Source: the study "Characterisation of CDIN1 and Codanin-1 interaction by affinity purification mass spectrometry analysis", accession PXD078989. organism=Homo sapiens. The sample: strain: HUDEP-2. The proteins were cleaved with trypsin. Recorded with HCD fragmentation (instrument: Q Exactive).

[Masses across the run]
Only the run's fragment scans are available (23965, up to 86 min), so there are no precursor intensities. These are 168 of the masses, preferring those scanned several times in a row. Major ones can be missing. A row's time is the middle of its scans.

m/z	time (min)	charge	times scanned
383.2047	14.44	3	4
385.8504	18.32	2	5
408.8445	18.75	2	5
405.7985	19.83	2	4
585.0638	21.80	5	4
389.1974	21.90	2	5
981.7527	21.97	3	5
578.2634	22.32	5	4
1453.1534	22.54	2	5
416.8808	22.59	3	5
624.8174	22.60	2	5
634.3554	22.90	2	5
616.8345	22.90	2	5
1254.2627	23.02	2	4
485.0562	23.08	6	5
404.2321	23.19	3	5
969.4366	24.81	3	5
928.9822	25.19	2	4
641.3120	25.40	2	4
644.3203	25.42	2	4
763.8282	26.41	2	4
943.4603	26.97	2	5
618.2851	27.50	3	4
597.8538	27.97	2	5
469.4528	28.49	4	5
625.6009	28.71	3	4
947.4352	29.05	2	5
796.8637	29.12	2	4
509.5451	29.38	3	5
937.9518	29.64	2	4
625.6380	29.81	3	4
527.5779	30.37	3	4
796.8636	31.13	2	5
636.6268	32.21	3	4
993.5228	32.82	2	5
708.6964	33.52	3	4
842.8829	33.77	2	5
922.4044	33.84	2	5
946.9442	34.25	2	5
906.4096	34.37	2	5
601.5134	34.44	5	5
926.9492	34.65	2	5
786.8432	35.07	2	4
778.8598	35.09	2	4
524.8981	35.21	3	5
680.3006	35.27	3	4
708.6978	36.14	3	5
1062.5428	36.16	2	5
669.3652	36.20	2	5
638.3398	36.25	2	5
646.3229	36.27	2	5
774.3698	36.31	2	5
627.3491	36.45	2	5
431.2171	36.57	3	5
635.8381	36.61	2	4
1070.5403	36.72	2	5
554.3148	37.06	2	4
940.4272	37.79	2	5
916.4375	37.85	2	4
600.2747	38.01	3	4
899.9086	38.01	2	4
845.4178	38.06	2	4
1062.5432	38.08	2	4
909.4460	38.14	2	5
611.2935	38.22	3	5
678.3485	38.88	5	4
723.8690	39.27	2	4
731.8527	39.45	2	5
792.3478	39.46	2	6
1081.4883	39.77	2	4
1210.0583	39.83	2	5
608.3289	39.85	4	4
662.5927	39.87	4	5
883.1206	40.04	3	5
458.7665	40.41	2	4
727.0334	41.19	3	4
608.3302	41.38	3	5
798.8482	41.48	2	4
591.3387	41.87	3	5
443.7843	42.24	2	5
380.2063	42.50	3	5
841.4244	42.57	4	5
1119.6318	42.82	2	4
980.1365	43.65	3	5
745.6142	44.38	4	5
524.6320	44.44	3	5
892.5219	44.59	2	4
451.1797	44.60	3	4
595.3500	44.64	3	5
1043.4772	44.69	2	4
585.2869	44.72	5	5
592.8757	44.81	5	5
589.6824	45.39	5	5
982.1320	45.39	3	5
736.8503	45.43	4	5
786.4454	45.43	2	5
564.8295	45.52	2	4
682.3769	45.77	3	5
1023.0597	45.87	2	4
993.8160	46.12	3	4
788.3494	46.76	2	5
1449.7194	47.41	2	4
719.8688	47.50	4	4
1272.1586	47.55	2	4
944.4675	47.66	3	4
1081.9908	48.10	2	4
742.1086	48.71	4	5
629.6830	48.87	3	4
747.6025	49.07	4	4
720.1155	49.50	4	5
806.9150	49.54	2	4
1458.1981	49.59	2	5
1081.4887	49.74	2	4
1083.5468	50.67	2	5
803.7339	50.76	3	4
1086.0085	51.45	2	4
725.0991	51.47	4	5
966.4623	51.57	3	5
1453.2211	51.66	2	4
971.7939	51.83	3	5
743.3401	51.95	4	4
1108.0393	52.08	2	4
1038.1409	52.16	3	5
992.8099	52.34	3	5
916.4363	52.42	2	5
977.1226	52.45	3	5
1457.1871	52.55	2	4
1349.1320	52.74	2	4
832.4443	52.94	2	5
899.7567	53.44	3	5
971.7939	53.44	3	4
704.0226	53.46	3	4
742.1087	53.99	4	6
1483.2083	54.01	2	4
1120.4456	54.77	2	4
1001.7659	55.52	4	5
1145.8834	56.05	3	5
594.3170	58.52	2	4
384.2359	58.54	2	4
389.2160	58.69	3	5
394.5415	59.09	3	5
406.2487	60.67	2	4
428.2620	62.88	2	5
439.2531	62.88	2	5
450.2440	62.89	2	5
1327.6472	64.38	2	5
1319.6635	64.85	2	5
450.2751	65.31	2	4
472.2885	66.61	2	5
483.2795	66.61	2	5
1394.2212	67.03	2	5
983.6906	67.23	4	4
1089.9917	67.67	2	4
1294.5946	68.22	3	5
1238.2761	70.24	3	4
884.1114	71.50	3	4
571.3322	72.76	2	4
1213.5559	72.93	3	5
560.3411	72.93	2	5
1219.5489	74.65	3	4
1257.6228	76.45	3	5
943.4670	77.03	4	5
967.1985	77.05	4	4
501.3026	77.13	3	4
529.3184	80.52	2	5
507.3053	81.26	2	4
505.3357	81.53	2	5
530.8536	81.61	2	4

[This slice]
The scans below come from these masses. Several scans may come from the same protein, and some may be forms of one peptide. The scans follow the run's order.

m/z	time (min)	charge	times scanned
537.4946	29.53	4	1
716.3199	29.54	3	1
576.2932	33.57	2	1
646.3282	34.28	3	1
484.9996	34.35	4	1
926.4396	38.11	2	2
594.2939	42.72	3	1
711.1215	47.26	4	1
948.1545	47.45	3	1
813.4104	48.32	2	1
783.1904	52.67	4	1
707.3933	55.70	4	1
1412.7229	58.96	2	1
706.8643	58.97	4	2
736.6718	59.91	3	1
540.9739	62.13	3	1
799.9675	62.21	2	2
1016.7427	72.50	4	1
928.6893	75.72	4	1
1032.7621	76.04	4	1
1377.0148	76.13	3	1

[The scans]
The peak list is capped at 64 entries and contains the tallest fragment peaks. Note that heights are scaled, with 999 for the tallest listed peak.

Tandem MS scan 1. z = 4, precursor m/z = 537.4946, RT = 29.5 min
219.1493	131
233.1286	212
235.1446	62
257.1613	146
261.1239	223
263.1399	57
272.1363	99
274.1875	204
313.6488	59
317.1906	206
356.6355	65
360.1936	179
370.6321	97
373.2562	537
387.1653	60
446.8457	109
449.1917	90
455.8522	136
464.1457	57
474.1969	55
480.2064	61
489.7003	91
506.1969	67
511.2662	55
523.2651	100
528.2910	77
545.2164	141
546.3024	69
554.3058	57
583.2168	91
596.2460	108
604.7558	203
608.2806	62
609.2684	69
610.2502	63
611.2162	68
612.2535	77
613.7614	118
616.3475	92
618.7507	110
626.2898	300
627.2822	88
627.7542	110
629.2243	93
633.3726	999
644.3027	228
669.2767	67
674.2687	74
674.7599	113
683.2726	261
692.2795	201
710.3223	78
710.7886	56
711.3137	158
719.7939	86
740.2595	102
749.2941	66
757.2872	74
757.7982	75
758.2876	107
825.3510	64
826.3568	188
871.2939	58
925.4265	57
Rank 1: EKDRDPEAQFEMPYVVR with a calcium ion in place of two protons (+37.947 Da) (unlocalised) (toss-up)
Ion assignments: 233.1286 internal PY-CO, 235.1446 internal YV-CO, 257.1613 y(2)-NH3, 261.1239 internal PY, 263.1399 internal YV, 272.1363 internal DR, 274.1875 y(2), 313.6488 b(5)-H2O²⁺, 317.1906 y(5)²⁺, 360.1936 internal PYV, 373.2562 y(3), 387.1653 internal DRD, 464.1457 internal PE(+37.95)AQ, 511.2662 b(4)-H2O, 545.2164 b(9)-H2O²⁺, 611.2162 internal PE(+37.95)AQF, 616.3475 y(5)-NH3, 618.7507 b(10)-H2O²⁺, 626.2898 b(5)-H2O, 627.7542 b(10)²⁺, 633.3726 y(5), 644.3027 b(5), 683.2726 b(11)-H2O²⁺, 692.2795 b(11)²⁺, 740.2595 internal PE(+37.95)AQFE, 757.7982 b(12)²⁺

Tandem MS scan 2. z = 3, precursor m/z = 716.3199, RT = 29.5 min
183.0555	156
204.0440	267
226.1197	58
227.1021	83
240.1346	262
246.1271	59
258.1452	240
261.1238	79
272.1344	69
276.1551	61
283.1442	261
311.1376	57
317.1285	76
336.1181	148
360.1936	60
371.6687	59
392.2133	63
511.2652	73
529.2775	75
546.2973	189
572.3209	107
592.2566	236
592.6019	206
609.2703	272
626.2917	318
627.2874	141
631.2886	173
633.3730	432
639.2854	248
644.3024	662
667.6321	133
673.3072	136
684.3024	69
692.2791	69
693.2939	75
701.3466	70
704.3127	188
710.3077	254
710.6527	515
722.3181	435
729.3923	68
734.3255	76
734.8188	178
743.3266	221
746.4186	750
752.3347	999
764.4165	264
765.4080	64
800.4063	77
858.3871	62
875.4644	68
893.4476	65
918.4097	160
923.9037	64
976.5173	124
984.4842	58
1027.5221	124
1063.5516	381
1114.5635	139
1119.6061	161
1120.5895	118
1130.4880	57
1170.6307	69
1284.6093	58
Rank 1: EKDRDPEAQFEMPYVVR and a calcium ion in place of two protons (+37.947 Da), position not fixed by the fragments (toss-up)
Ion assignments: 227.1021 internal PE, 240.1346 b(2)-H2O, 258.1452 b(2), 261.1238 internal PY, 272.1344 internal DR, 360.1936 internal PYV, 511.2652 b(4)-H2O, 529.2775 b(4), 626.2917 b(5)-H2O, 633.3730 y(5), 639.2854 y(10)²⁺, 644.3024 b(5), 673.3072 y(16)³⁺, 692.2791 b(11)²⁺, 710.6527 precursor-NH3³⁺, 743.3266 y(12)-H2O²⁺, 752.3347 y(12)²⁺, 764.4165 y(6)

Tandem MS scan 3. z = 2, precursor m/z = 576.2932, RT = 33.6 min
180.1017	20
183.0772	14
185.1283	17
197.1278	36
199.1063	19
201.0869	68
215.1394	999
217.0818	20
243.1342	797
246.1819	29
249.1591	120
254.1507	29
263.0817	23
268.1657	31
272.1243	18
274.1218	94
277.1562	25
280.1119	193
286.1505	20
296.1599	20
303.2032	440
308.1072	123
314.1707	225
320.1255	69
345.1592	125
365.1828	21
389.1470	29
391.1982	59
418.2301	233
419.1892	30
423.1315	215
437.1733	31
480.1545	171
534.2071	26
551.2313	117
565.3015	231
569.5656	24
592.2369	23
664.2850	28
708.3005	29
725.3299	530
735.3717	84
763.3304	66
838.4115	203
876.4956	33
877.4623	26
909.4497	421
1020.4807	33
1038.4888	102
Rank 1: LEALC(+57.02)FDGVK (near certain)
Ion assignments: 183.0772 internal EA-H2O, 185.1283 internal AL, 201.0869 internal EA, 215.1394 a(2), 243.1342 b(2), 246.1819 y(2), 272.1243 internal DGV, 274.1218 internal LC(+57.02), 280.1119 internal C(+57.02)F-CO, 296.1599 b(3)-H2O, 303.2032 y(3), 308.1072 internal C(+57.02)F, 314.1707 b(3), 320.1255 internal FDG, 345.1592 internal ALC(+57.02), 418.2301 y(4), 423.1315 internal C(+57.02)FD, 480.1545 internal C(+57.02)FDG, 565.3015 y(5), 708.3005 y(6)-NH3, 725.3299 y(6), 838.4115 y(7), 909.4497 y(8), 1020.4807 y(9)-H2O, 1038.4888 y(9)

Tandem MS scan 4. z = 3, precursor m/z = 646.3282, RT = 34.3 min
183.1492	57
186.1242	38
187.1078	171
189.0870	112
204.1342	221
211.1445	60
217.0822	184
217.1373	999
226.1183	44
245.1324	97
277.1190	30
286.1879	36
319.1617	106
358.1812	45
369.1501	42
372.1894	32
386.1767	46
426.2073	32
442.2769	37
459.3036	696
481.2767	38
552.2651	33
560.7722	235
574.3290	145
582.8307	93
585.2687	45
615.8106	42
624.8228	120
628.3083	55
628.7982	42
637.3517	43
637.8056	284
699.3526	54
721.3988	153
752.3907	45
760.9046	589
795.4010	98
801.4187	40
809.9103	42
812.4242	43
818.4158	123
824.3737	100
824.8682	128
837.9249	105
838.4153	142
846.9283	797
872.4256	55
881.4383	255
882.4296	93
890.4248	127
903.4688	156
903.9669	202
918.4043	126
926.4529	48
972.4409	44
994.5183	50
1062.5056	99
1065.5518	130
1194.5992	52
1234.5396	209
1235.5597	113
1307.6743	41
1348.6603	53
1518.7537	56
Rank 1: MLGN(+0.98)GRLEALC(+57.02)FDGVKR (near certain)
Ion assignments: 217.1373 a(2), 245.1324 b(2), 286.1879 y(2)-NH3, 386.1767 internal GN(+0.98)GR, 442.2769 y(4)-NH3, 459.3036 y(4), 574.3290 y(5), 721.3988 y(6), 752.3907 y(13)-NH3²⁺, 760.9046 y(13)²⁺, 809.9103 y(14)-NH3²⁺, 818.4158 y(14)²⁺, 837.9249 y(15)-H2O²⁺, 838.4153 y(15)-NH3²⁺, 846.9283 y(15)²⁺, 872.4256 b(8), 881.4383 y(7), 903.4688 y(16)²⁺, 903.9669 y(16)²⁺ iso1, 994.5183 y(8), 1065.5518 y(9), 1194.5992 y(10), 1307.6743 y(11)

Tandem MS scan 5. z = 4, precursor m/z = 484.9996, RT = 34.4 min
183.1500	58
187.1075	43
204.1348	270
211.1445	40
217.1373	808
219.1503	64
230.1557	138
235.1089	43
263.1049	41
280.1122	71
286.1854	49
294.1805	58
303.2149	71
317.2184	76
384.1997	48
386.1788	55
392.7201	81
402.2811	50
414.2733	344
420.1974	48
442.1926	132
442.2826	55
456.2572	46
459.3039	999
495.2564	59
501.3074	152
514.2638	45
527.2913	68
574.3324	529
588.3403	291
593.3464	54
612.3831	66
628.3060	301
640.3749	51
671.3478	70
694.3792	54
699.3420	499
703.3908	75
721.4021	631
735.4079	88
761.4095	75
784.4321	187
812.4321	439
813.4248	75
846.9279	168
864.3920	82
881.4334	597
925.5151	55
The same neutral mass as scan 4, at another charge and at about the same time. Recurring here: that scan's y(4), y(5), y(6), y(7) and y(15)²⁺.
Rank 1: MLGN(+0.98)GRLEALC(+57.02)FDGVKR (very likely)
Ion assignments: 217.1373 a(2), 230.1557 y(4)²⁺, 235.1089 internal FD-CO, 263.1049 internal FD, 286.1854 y(2)-NH3, 303.2149 y(2), 386.1788 internal GN(+0.98)GR, 402.2811 y(3), 442.2826 y(4)-NH3, 456.2572 internal GRLE, 459.3039 y(4), 574.3324 y(5), 703.3908 y(6)-H2O, 721.4021 y(6), 846.9279 y(15)²⁺, 881.4334 y(7)

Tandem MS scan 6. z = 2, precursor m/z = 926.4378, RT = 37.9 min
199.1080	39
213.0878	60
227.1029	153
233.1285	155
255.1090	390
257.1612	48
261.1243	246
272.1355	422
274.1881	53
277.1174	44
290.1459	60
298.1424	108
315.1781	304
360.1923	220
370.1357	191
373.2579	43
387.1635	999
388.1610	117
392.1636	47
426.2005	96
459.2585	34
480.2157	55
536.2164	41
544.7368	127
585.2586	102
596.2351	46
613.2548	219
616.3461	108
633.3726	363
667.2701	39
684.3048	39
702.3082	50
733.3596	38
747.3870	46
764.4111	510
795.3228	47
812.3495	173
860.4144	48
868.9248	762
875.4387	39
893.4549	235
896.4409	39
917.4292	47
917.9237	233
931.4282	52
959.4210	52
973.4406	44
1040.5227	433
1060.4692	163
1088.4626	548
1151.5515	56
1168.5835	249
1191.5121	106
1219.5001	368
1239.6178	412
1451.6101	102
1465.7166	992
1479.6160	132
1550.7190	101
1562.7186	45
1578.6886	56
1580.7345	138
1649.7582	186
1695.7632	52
Rank 1: DRDPEAQFEMPYVVR (near certain)
Ion assignments: 199.1080 internal PE-CO, 213.0878 internal DP, 227.1029 internal PE, 233.1285 internal PY-CO, 255.1090 b(2)-NH3, 257.1612 y(2)-NH3, 261.1243 internal PY, 272.1355 b(2), 274.1881 y(2), 277.1174 internal FE, 298.1424 internal PEA, 360.1923 internal PYV, 370.1357 b(3)-NH3, 373.2579 y(3), 387.1635 b(3), 392.1636 internal MPY, 426.2005 internal PEAQ, 459.2585 internal PYVV, 480.2157 b(8)²⁺, 536.2164 b(9)-NH3²⁺, 544.7368 b(9)²⁺, 585.2586 a(5), 596.2351 b(5)-NH3, 613.2548 b(5), 616.3461 y(5)-NH3, 633.3726 y(5), 667.2701 b(6)-NH3, 702.3082 internal PEAQFE, 733.3596 y(12)²⁺, 747.3870 y(6)-NH3, 764.4111 y(6), 795.3228 b(7)-NH3, 812.3495 b(7), 860.4144 y(14)-NH3²⁺, 868.9248 y(14)²⁺, 875.4387 y(7)-H2O, 893.4549 y(7), 917.4292 precursor-H2O²⁺, 917.9237 precursor-NH3²⁺, 931.4282 a(8), 959.4210 b(8), 1040.5227 y(8), 1060.4692 a(9), 1088.4626 b(9), 1151.5515 y(9)-NH3, 1168.5835 y(9), 1191.5121 a(10), 1219.5001 b(10), 1239.6178 y(10), 1465.7166 y(12), 1479.6160 b(12), 1562.7186 y(13)-H2O, 1578.6886 b(13), 1580.7345 y(13)

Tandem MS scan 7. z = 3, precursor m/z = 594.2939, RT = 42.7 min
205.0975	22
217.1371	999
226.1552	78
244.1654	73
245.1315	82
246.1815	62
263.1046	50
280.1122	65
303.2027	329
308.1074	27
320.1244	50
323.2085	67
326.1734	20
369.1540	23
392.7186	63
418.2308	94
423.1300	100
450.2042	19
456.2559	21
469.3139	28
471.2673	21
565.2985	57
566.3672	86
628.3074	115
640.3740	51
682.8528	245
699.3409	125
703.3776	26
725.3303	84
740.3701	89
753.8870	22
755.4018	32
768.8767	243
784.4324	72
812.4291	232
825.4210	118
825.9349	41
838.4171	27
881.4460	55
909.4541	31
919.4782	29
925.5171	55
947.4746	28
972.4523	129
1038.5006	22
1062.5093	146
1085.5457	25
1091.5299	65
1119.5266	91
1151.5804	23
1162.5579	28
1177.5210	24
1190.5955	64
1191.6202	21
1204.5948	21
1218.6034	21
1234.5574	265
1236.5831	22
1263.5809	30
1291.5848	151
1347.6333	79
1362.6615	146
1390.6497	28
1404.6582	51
Compared with scan 4, the neutral mass is about 156.10 Da lighter. Recurring here: scan 4's b(2). Moved by the same mass: that scan's y(4) to 303.2027 (y(3) here), y(5) to 418.2308 (y(4) here), y(6) to 565.2985 (y(5) here), y(7) to 725.3303 (y(6) here), y(8) to 838.4171 (y(7) here).
Rank 1: MLGN(+0.98)GRLEALC(+57.02)FDGVK (near certain)
Ion assignments: 217.1371 a(2), 245.1315 b(2), 246.1815 y(2), 263.1046 internal FD, 280.1122 internal C(+57.02)F-CO, 303.2027 y(3), 308.1074 internal C(+57.02)F, 320.1244 internal FDG, 418.2308 y(4), 456.2559 internal GRLE, 565.2985 y(5), 682.8528 y(12)²⁺, 725.3303 y(6), 740.3701 y(13)²⁺, 768.8767 y(14)²⁺, 825.4210 y(15)²⁺, 838.4171 y(7), 909.4541 y(8), 1038.5006 y(9), 1151.5804 y(10)

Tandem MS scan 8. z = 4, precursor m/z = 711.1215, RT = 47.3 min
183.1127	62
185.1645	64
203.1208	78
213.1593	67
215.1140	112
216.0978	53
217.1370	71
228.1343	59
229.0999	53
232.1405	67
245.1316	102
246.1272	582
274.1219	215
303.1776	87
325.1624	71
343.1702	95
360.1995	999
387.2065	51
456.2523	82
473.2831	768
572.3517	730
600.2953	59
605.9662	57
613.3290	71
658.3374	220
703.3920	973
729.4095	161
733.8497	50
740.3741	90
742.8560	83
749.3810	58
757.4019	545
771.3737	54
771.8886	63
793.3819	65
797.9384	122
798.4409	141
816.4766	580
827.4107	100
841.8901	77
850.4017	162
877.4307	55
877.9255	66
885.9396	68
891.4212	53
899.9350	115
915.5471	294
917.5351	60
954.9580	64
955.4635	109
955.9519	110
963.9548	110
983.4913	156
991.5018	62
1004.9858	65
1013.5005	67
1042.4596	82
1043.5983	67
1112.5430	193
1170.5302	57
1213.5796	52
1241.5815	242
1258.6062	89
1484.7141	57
Rank 1: C(+57.02)LLDRVPEEEKDTNVQVLMVLGAGR (near certain)
Ion assignments: 185.1645 internal VL-CO, 213.1593 internal VL, 215.1140 y(2)-NH3, 216.0978 internal TN, 217.1370 internal LM-CO, 228.1343 internal VQ, 232.1405 y(2), 245.1316 internal LM, 246.1272 a(2), 274.1219 b(2), 303.1776 y(3), 343.1702 y(4)-NH3, 360.1995 y(4), 387.2065 b(3), 456.2523 y(5)-NH3, 473.2831 y(5), 572.3517 y(6), 600.2953 b(15)³⁺, 658.3374 b(5), 703.3920 y(7), 729.4095 a(6), 733.8497 b(12)-H2O²⁺, 740.3741 b(6)-NH3, 742.8560 b(12)²⁺, 757.4019 b(6), 793.3819 b(13)²⁺, 816.4766 y(8), 841.8901 b(14)-NH3²⁺, 850.4017 b(14)²⁺, 891.4212 b(15)-NH3²⁺, 899.9350 b(15)²⁺, 915.5471 y(9), 954.9580 b(16)-H2O²⁺, 955.4635 b(16)-H2O²⁺ iso1, 983.4913 b(8), 1004.9858 b(17)-NH3²⁺, 1013.5005 b(17)²⁺, 1043.5983 y(10), 1112.5430 b(9), 1241.5815 b(10), 1484.7141 b(12)

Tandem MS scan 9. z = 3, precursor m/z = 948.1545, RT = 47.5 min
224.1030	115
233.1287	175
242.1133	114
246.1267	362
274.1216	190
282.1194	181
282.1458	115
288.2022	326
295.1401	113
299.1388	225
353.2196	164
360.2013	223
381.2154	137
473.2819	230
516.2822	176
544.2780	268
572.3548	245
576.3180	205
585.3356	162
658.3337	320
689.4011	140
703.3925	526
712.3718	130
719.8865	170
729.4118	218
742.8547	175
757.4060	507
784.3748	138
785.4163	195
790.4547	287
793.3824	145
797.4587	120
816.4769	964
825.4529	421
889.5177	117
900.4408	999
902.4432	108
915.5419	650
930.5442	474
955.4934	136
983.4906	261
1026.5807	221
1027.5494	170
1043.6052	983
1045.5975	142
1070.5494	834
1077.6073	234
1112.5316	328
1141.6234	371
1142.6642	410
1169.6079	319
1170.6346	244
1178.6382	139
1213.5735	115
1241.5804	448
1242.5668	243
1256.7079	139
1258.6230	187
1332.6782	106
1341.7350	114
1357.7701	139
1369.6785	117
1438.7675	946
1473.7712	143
Compared with scan 8, the neutral mass is about 0.98 Da heavier. Recurring here: scan 8's b(13)²⁺, y(4), y(5), y(6), y(7), y(8), y(9) and y(10). Moved by the same mass, divided by the ion's charge: scan 8's b(15)²⁺ to 900.4408.
Rank 1: C(+57.02)LLDRVPEEEKDTN(+0.98)VQVLMVLGAGR (very likely); else C(+57.02)LLDRVPEEEKDTNVQVLMVLGAGR as its M+1 isotope (long shot)
Either deamidation, or the instrument picked a heavier isotope.
Ion assignments under the best match: 246.1267 a(2), 274.1216 b(2), 360.2013 y(4), 473.2819 y(5), 572.3548 y(6), 658.3337 b(5), 703.3925 y(7), 729.4118 a(6), 742.8547 b(12)²⁺, 757.4060 b(6), 784.3748 b(13)-H2O²⁺, 793.3824 b(13)²⁺, 816.4769 y(8), 900.4408 b(15)²⁺, 915.5419 y(9), 983.4906 b(8), 1026.5807 y(10)-NH3, 1043.6052 y(10), 1070.5494 b(18)²⁺, 1112.5316 b(9), 1142.6642 y(11), 1241.5804 b(10), 1369.6785 b(11), 1473.7712 y(14)

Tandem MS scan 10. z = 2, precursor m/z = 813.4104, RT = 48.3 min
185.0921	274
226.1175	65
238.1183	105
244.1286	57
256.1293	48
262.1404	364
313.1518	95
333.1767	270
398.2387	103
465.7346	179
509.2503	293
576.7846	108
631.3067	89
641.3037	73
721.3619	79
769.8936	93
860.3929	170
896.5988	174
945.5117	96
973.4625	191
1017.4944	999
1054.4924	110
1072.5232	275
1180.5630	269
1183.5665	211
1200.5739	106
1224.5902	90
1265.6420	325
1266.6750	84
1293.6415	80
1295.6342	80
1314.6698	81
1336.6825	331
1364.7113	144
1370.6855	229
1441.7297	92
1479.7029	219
Rank 1: SPAGLQVLNDYLADK and a sodium ion in place of a proton (+21.982 Da), position not fixed by the fragments (very likely)
Ion assignments: 185.0921 b(2), 226.1175 internal PAG, 238.1183 b(3)-H2O, 244.1286 y(2)-H2O, 256.1293 b(3), 262.1404 y(2), 313.1518 b(4), 333.1767 y(3), 398.2387 internal GLQV, 721.3619 y(13)²⁺, 769.8936 y(14)²⁺, 973.4625 y(8), 1017.4944 b(10), 1072.5232 y(9), 1180.5630 b(11), 1183.5665 y(10)-NH3, 1200.5739 y(10), 1265.6420 a(12), 1293.6415 b(12), 1370.6855 y(12), 1441.7297 y(13), 1479.7029 b(14)

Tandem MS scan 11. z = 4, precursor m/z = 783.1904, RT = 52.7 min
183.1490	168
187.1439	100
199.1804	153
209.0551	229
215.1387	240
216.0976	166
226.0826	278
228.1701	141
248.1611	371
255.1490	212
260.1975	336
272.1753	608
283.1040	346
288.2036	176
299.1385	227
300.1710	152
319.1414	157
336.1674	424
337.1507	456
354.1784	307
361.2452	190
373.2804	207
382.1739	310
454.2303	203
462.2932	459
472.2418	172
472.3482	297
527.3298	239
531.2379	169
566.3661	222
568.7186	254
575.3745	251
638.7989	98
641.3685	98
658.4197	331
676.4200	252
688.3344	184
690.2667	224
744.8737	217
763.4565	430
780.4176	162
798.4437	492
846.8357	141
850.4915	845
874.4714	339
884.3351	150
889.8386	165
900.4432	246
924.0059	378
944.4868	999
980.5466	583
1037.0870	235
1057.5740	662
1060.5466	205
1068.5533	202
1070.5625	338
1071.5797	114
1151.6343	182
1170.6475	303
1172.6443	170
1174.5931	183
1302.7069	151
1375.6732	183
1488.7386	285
Rank 1: KVWINTSDIILVGLRDYQDNKADVILK (very likely)
Ion assignments: 187.1439 y(3)²⁺, 228.1701 b(2), 260.1975 y(2), 373.2804 y(3), 472.3482 y(4), 527.3298 b(4), 641.3685 b(5), 658.4197 y(6), 780.4176 y(13)-H2O²⁺, 874.4714 y(15)²⁺, 924.0059 y(16)²⁺, 944.4868 b(8), 980.5466 y(17)²⁺, 1037.0870 y(18)²⁺, 1057.5740 b(9), 1170.6475 b(10)

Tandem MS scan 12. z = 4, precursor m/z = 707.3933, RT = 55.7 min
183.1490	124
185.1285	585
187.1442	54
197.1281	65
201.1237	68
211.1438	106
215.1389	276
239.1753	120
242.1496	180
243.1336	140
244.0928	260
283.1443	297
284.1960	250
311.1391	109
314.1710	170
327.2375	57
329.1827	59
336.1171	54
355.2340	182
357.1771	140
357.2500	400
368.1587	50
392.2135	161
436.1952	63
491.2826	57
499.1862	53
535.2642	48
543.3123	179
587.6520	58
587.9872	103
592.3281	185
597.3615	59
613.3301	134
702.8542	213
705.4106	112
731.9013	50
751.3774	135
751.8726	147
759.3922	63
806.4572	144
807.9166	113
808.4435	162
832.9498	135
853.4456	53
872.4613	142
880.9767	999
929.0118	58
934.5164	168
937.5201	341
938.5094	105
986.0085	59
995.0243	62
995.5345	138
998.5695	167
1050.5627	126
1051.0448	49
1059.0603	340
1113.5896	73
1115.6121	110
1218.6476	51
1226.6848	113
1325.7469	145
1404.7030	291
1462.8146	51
Rank 1: IAVALEIGADLPSNHVIDRWLGEPIK (near certain)
Ion assignments: 183.1490 internal LP-CO, 185.1285 b(2), 211.1438 internal LP, 215.1389 internal LE-CO, 242.1496 internal AVA, 243.1336 internal LE, 244.0928 internal GAD, 284.1960 b(3), 314.1710 internal ALE, 327.2375 a(4), 355.2340 b(4), 357.1771 internal IGAD, 357.2500 y(3), 436.1952 internal PSNH, 491.2826 y(8)-NH3²⁺, 535.2642 internal PSNHV, 543.3123 y(5), 587.6520 y(15)³⁺, 587.9872 y(15)³⁺ iso1, 597.3615 b(6), 731.9013 y(12)²⁺, 872.4613 y(15)-NH3²⁺, 880.9767 y(15)²⁺, 929.0118 y(16)-NH3²⁺, 937.5201 y(16)²⁺, 995.0243 y(17)²⁺, 995.5345 y(17)²⁺ iso1, 998.5695 y(8), 1050.5627 y(19)-NH3²⁺, 1059.0603 y(19)²⁺, 1113.5896 y(9), 1115.6121 y(20)²⁺, 1226.6848 y(10), 1325.7469 y(11), 1462.8146 y(12)

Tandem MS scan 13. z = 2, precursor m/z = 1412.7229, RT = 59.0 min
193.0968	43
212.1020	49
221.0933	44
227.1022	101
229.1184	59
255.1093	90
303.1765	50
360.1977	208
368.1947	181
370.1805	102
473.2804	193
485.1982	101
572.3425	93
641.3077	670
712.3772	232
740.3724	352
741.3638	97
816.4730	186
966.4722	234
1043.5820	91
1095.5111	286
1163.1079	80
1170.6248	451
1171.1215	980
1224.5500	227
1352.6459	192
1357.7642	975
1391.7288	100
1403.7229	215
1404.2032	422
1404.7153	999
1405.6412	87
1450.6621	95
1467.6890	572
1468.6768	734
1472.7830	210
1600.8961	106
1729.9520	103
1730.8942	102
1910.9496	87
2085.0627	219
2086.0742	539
Relative to scan 8, the neutral mass is about 17.03 Da lighter. Shared peaks include scan 8's y(3), y(4), y(5), y(6) and y(8). Moved by the same mass: that scan's b(3) to 370.1805, b(5) to 641.3077, b(6) to 740.3724, b(8) to 966.4722, b(9) to 1095.5111.
Rank 1: C(+39.99)LLDRVPEEEKDTNVQVLMVLGAGR (likely)
Ion assignments: 227.1022 internal PE, 229.1184 internal LD, 303.1765 y(3), 360.1977 y(4), 370.1805 b(3), 473.2804 y(5), 485.1982 b(4), 572.3425 y(6), 641.3077 b(5), 712.3772 a(6), 740.3724 b(6), 816.4730 y(8), 966.4722 b(8), 1095.5111 b(9), 1170.6248 y(21)²⁺, 1171.1215 y(21)²⁺ iso1, 1224.5500 b(10), 1352.6459 b(11), 1357.7642 y(13), 1403.7229 precursor-H2O²⁺, 1404.2032 precursor-NH3²⁺, 1404.7153 precursor-NH3²⁺ iso1, 1450.6621 b(12)-NH3, 1467.6890 b(12), 1472.7830 y(14), 1600.8961 y(15), 1729.9520 y(16), 2085.0627 y(19), 2086.0742 y(19) iso1

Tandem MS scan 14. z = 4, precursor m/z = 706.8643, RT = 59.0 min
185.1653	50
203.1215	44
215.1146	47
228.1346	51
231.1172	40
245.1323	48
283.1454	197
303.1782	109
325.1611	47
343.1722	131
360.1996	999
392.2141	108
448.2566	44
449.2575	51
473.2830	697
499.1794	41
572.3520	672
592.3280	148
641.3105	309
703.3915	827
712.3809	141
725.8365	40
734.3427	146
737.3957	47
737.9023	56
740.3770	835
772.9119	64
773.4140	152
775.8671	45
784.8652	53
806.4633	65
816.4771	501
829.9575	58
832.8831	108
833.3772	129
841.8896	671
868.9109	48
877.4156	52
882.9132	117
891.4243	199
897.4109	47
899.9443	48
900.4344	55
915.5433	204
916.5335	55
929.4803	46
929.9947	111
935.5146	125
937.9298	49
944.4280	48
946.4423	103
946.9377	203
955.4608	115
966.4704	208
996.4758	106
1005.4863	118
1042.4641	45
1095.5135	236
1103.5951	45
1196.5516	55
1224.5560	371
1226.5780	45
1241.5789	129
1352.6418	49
Relative to scan 8, the neutral mass is about 17.03 Da lighter. Recurring here: scan 8's y(3), y(4), y(5), y(6), y(7), y(8) and y(9). Moved by the same mass: that scan's b(5) to 641.3105, b(6) to 740.3770, b(8) to 966.4704, b(9) to 1095.5135, b(10) to 1224.5560.
Rank 1: C(+39.99)LLDRVPEEEKDTNVQVLMVLGAGR (likely)
Ion assignments: 203.1215 internal MV-CO, 215.1146 y(2)-NH3, 228.1346 internal VQ, 231.1172 internal MV, 245.1323 internal LM, 303.1782 y(3), 343.1722 y(4)-NH3, 360.1996 y(4), 473.2830 y(5), 572.3520 y(6), 641.3105 b(5), 703.3915 y(7), 712.3809 a(6), 725.8365 b(12)-NH3²⁺, 734.3427 b(12)²⁺, 740.3770 b(6), 775.8671 b(13)-H2O²⁺, 784.8652 b(13)²⁺, 816.4771 y(8), 832.8831 b(14)-H2O²⁺, 833.3772 b(14)-NH3²⁺, 841.8896 b(14)²⁺, 882.9132 b(15)-NH3²⁺, 891.4243 b(15)²⁺, 915.5433 y(9), 929.9947 y(17)²⁺, 946.4423 b(16)-H2O²⁺, 946.9377 b(16)-NH3²⁺, 955.4608 b(16)²⁺, 966.4704 b(8), 996.4758 b(17)-NH3²⁺, 1095.5135 b(9), 1224.5560 b(10), 1352.6418 b(11)

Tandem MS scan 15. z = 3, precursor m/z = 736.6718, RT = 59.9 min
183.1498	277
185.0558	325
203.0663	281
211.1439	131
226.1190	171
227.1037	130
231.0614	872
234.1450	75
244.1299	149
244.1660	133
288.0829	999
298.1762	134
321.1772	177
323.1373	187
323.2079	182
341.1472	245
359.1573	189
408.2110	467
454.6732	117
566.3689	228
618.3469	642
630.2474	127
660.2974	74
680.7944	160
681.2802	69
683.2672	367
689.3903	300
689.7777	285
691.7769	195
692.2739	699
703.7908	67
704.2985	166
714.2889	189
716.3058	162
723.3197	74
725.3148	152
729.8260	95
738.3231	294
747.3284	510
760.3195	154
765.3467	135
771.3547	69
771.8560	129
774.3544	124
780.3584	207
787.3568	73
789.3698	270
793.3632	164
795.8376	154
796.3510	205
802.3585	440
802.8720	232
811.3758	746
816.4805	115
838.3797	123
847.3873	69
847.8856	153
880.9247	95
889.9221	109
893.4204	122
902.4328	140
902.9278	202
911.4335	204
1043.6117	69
Rank 1: DDGVSIPGEYTSFLAPISSSK with a calcium ion in place of two protons (+37.947 Da); the site is not settled (toss-up)
Ion assignments: 183.1498 internal IP-CO, 203.0663 a(2), 211.1439 internal IP, 226.1190 internal GVS-H2O, 231.0614 b(2), 234.1450 y(2), 244.1299 internal GVS, 288.0829 b(3), 298.1762 internal SIP, 321.1772 y(3), 359.1573 internal DGVS, 408.2110 y(4), 618.3469 y(6), 689.3903 y(7), 811.3758 y(15)²⁺, 902.4328 y(17)-H2O²⁺, 902.9278 y(17)-NH3²⁺, 911.4335 y(17)²⁺

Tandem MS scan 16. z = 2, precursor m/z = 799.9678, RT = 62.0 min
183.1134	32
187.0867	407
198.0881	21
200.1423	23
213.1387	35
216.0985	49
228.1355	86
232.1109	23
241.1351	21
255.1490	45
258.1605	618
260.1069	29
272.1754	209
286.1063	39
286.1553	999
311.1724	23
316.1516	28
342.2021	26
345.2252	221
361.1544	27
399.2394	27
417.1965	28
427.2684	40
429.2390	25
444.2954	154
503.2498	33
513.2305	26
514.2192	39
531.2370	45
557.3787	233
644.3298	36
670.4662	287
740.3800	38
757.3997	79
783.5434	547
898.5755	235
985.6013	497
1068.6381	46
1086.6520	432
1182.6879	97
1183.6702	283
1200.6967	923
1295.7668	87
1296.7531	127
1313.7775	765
Rank 1: VWINTSDIILVGLR (near certain)
Ion assignments: 198.0881 internal NT-H2O, 216.0985 internal NT, 228.1355 internal IN, 258.1605 a(2), 286.1553 b(2), 316.1516 internal SDI, 342.2021 internal DII, 345.2252 y(3), 399.2394 b(3), 417.1965 internal TSDI, 427.2684 y(4)-NH3, 444.2954 y(4), 557.3787 y(5), 670.4662 y(6), 783.5434 y(7), 898.5755 y(8), 985.6013 y(9), 1068.6381 y(10)-H2O, 1086.6520 y(10), 1182.6879 y(11)-H2O, 1183.6702 y(11)-NH3, 1200.6967 y(11), 1295.7668 y(12)-H2O, 1296.7531 y(12)-NH3, 1313.7775 y(12)

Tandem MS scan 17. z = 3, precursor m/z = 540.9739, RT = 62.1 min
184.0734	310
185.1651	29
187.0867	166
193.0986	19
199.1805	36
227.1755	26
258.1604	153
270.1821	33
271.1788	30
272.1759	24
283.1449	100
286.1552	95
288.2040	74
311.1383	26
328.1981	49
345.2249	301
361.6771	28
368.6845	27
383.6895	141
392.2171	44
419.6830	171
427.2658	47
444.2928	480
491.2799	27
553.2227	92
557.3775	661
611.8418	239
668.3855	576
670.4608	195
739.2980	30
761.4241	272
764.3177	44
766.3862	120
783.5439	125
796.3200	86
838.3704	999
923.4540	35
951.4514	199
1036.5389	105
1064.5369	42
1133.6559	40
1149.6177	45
Compared with scan 16, this peptide measures about 21.98 Da heavier. The peaks in common include that scan's b(2), y(3), y(4), y(5), y(6) and y(7).
Rank 1: VWINTSDIILVGLR + a sodium ion in place of a proton (+21.982 Da) (site open) (very likely)
Ion assignments: 199.1805 internal II-CO, 227.1755 internal II, 258.1604 a(2), 270.1821 internal LVG, 271.1788 y(2)-NH3, 286.1552 b(2), 288.2040 y(2), 328.1981 y(3)-NH3, 345.2249 y(3), 427.2658 y(4)-NH3, 444.2928 y(4), 557.3775 y(5), 611.8418 y(11)²⁺, 668.3855 y(12)²⁺, 670.4608 y(6), 761.4241 y(13)²⁺, 783.5439 y(7), 838.3704 b(7), 923.4540 a(8), 951.4514 b(8), 1036.5389 a(9), 1064.5369 b(9)

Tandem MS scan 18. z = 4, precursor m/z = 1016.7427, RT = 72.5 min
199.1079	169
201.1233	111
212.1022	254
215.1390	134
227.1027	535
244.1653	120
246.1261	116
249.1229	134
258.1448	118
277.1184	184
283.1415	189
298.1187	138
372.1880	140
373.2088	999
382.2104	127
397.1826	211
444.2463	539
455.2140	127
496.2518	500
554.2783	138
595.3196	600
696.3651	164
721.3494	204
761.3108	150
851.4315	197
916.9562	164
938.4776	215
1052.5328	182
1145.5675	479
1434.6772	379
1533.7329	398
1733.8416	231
Rank 1: NPNAVVTLENWQFEEWGSQVTVVSSDMREWVAPEK as its M+2 isotope (very likely)
Ion assignments: 199.1079 internal PE-CO, 201.1233 internal VT, 212.1022 b(2), 215.1390 internal TL, 227.1027 internal PE, 249.1229 internal FE-CO, 258.1448 y(2)-H2O, 277.1184 internal FE, 283.1415 internal PNA, 372.1880 internal GSQV, 373.2088 y(3), 382.2104 internal PNAV, 397.1826 b(4), 444.2463 y(4), 496.2518 b(5), 595.3196 b(6), 696.3651 b(7), 916.9562 y(16)²⁺, 938.4776 b(9), 1052.5328 b(10), 1145.5675 y(9), 1434.6772 y(12), 1533.7329 y(13), 1733.8416 y(15)

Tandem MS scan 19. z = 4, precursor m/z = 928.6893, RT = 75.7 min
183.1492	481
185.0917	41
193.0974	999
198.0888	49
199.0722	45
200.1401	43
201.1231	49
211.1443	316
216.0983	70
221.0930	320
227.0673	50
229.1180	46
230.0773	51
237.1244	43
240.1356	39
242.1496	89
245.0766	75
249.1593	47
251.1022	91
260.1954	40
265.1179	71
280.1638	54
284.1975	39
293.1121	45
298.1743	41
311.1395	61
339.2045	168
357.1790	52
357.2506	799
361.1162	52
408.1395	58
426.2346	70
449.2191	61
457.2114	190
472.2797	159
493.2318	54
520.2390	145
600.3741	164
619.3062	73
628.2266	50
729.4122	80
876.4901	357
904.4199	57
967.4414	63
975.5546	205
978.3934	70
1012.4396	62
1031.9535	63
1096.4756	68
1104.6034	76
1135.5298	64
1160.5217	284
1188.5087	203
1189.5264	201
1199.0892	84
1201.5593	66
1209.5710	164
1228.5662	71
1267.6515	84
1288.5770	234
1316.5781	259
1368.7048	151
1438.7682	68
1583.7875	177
Rank 1: GYEDYLQSPLQPLMDNLESQTYEVFEKDPIK with a sodium ion in place of a proton (+21.982 Da); the site is not settled (very likely)
Ion assignments: 183.1492 internal PL-CO, 185.0917 internal SP, 193.0974 a(2), 198.0888 internal QS-H2O, 201.1231 internal EV-CO, 211.1443 internal PL, 216.0983 internal QS, 221.0930 b(2), 229.1180 internal EV, 230.0773 internal DN, 237.1244 internal TY-CO, 242.1496 internal LQ, 260.1954 y(2), 265.1179 internal TY, 280.1638 internal SPL-H2O, 293.1121 internal YE, 298.1743 internal SPL, 339.2045 internal PLQ, 357.1790 internal NLE, 357.2506 y(3), 361.1162 internal MDN, 426.2346 internal LQSP, 457.2114 internal PLMD, 472.2797 y(4), 493.2318 internal TYEV, 520.2390 internal DYLQ, 600.3741 y(5), 729.4122 y(6), 876.4901 y(7), 975.5546 y(8), 978.3934 b(8), 1104.6034 y(9), 1160.5217 a(10), 1188.5087 b(10), 1267.6515 y(10), 1288.5770 a(11), 1316.5781 b(11), 1368.7048 y(11), 1583.7875 y(13)

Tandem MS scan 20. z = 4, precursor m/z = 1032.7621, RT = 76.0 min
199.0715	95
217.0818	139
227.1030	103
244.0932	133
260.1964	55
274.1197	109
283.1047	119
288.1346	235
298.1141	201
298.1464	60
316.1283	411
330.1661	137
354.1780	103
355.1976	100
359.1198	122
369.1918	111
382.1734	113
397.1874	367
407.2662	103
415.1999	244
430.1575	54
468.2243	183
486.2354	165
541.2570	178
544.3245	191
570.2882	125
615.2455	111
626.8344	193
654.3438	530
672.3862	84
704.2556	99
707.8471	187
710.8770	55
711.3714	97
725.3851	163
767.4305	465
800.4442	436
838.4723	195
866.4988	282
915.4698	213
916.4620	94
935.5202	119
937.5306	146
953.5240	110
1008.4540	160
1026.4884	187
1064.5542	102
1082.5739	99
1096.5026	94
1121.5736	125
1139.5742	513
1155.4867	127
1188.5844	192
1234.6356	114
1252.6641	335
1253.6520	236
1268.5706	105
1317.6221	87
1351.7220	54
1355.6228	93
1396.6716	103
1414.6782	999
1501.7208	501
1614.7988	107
Rank 1: EWVAPEKADIIVSELLGSFADNELSPEC(+57.02)LDGAQHFLK (near certain)
Ion assignments: 199.0715 internal SE-H2O, 217.0818 internal SE, 227.1030 internal PE, 244.0932 internal NE, 260.1964 y(2), 274.1197 internal C(+57.02)L, 288.1346 a(2), 298.1141 b(2)-H2O, 316.1283 b(2), 330.1661 internal SEL, 355.1976 internal PEK, 359.1198 internal DNE, 397.1874 b(3)-H2O, 407.2662 y(3), 415.1999 b(3), 430.1575 internal ADNE, 468.2243 b(4)-H2O, 486.2354 b(4), 544.3245 y(4), 570.2882 b(10)²⁺, 615.2455 internal PEC(+57.02)LD, 626.8344 b(11)²⁺, 654.3438 internal PEKADI, 672.3862 y(5), 707.8471 y(12)²⁺, 710.8770 b(13)-H2O²⁺, 711.3714 b(13)-NH3²⁺, 800.4442 y(7), 915.4698 y(8), 1026.4884 b(9), 1121.5736 b(10)-H2O, 1139.5742 b(10), 1188.5844 y(10), 1234.6356 b(11)-H2O, 1252.6641 b(11), 1317.6221 y(11), 1351.7220 b(12), 1396.6716 y(12)-H2O, 1414.6782 y(12), 1501.7208 y(13), 1614.7988 y(14)

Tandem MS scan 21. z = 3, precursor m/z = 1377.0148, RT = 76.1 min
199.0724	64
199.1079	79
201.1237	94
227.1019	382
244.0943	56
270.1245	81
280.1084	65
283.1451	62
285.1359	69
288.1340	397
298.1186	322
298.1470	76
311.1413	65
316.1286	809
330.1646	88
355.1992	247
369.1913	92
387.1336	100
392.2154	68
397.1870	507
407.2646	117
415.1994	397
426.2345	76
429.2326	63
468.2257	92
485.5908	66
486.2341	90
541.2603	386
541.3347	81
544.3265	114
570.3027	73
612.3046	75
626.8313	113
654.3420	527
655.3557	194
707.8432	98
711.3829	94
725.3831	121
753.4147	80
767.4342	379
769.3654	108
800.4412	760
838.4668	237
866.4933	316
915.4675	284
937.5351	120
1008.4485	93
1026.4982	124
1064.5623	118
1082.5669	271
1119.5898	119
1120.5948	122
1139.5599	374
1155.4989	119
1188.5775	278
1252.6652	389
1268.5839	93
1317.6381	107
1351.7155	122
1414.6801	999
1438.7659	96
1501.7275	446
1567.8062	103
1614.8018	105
Rank 1: EWVAPEKADIIVSELLGSFADNELSPEC(+57.02)LDGAQHFLK as its M+1 isotope (very likely); else EWVAPEKADIIVSELLGSFADN(+0.98)ELSPEC(+57.02)LDGAQHFLK (long shot)
Either deamidation, or the instrument picked a heavier isotope.
Ion assignments under the best match: 199.1079 internal PE-CO, 201.1237 internal LS, 227.1019 internal PE, 244.0943 internal NE, 285.1359 internal HF, 288.1340 a(2), 298.1186 b(2)-H2O, 316.1286 b(2), 330.1646 internal SEL, 355.1992 internal PEK, 387.1336 internal PEC(+57.02), 392.2154 y(7)-NH3²⁺, 397.1870 b(3)-H2O, 407.2646 y(3), 415.1994 b(3), 426.2345 internal APEK, 429.2326 internal IVSE, 468.2257 b(4)-H2O, 486.2341 b(4), 541.2603 internal PEKAD, 544.3265 y(4), 626.8313 b(11)²⁺, 654.3420 internal PEKADI, 655.3557 y(5)-NH3, 707.8432 y(12)²⁺, 711.3829 b(13)-NH3²⁺, 800.4412 y(7), 915.4675 y(8), 1026.4982 b(9), 1139.5599 b(10), 1188.5775 y(10), 1252.6652 b(11), 1317.6381 y(11), 1351.7155 b(12), 1414.6801 y(12), 1438.7659 b(13), 1501.7275 y(13), 1567.8062 b(14), 1614.8018 y(14)

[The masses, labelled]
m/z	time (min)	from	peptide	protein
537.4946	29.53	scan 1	EKDRDPEAQFEMPYVVR with a calcium ion in place of two protons (+37.947 Da) (unlocalised) (only a guess)	PRMT5, if the peptide is right
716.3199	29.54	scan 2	EKDRDPEAQFEMPYVVR with a calcium ion in place of two protons (+37.947 Da) (unlocalised) (only a guess)	PRMT5, if the peptide is right
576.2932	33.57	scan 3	LEALC(+57.02)FDGVK	EIF1AY
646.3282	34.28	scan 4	MLGN(+0.98)GRLEALC(+57.02)FDGVKR	EIF1AY
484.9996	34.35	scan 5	MLGN(+0.98)GRLEALC(+57.02)FDGVKR	EIF1AY
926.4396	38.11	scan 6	DRDPEAQFEMPYVVR	PRMT5
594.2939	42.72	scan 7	MLGN(+0.98)GRLEALC(+57.02)FDGVK	EIF1AY
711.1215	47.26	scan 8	C(+57.02)LLDRVPEEEKDTNVQVLMVLGAGR	PRMT5
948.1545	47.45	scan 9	C(+57.02)LLDRVPEEEKDTN(+0.98)VQVLMVLGAGR	PRMT5
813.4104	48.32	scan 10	SPAGLQVLNDYLADK plus a sodium ion in place of a proton (+21.982 Da), site not determined	EEF1B2
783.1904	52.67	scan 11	KVWINTSDIILVGLRDYQDNKADVILK	EIF1AY (or a close relative)
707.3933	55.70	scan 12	IAVALEIGADLPSNHVIDRWLGEPIK	PRMT5
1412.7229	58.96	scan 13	C(+39.99)LLDRVPEEEKDTNVQVLMVLGAGR (uncertain)	PRMT5, if the peptide is right
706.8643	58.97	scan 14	C(+39.99)LLDRVPEEEKDTNVQVLMVLGAGR (uncertain)	PRMT5, if the peptide is right
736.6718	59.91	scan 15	DDGVSIPGEYTSFLAPISSSK + a calcium ion in place of two protons (+37.947 Da) (site open) (only a guess)	PRMT5, if the peptide is right
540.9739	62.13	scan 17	VWINTSDIILVGLR, carrying a sodium ion in place of a proton (+21.982 Da) at an undetermined site	EIF1AY (or a close relative)
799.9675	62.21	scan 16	VWINTSDIILVGLR	EIF1AY (or a close relative)
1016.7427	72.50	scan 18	NPNAVVTLENWQFEEWGSQVTVVSSDMREWVAPEK as its M+2 isotope	PRMT5
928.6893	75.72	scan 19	GYEDYLQSPLQPLMDNLESQTYEVFEKDPIK plus a sodium ion in place of a proton (+21.982 Da), site not determined	PRMT5
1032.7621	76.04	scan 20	EWVAPEKADIIVSELLGSFADNELSPEC(+57.02)LDGAQHFLK	PRMT5
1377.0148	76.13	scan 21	EWVAPEKADIIVSELLGSFADNELSPEC(+57.02)LDGAQHFLK as its M+1 isotope	PRMT5

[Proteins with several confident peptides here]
- Scans 3, 4, 5, 7, 11, 16 and 17: 5 peptides of Eukaryotic translation initiation factor 1A, Y-chromosomal (EIF1AY, O14602). These scans cover residues 41-57 and 68-94 of its 144 residues. 2 of the peptides could also come from a close relative.
- Scans 6, 8, 9, 12, 18, 19, 20 and 21: 6 peptides of Protein arginine N-methyltransferase 5 (PRMT5, O14744). These scans cover residues 202-227, 303-333, 344-368, 394-458 and 491-505 of its 637 residues. Scans 1, 2, 13, 14 and 15 may belong here too.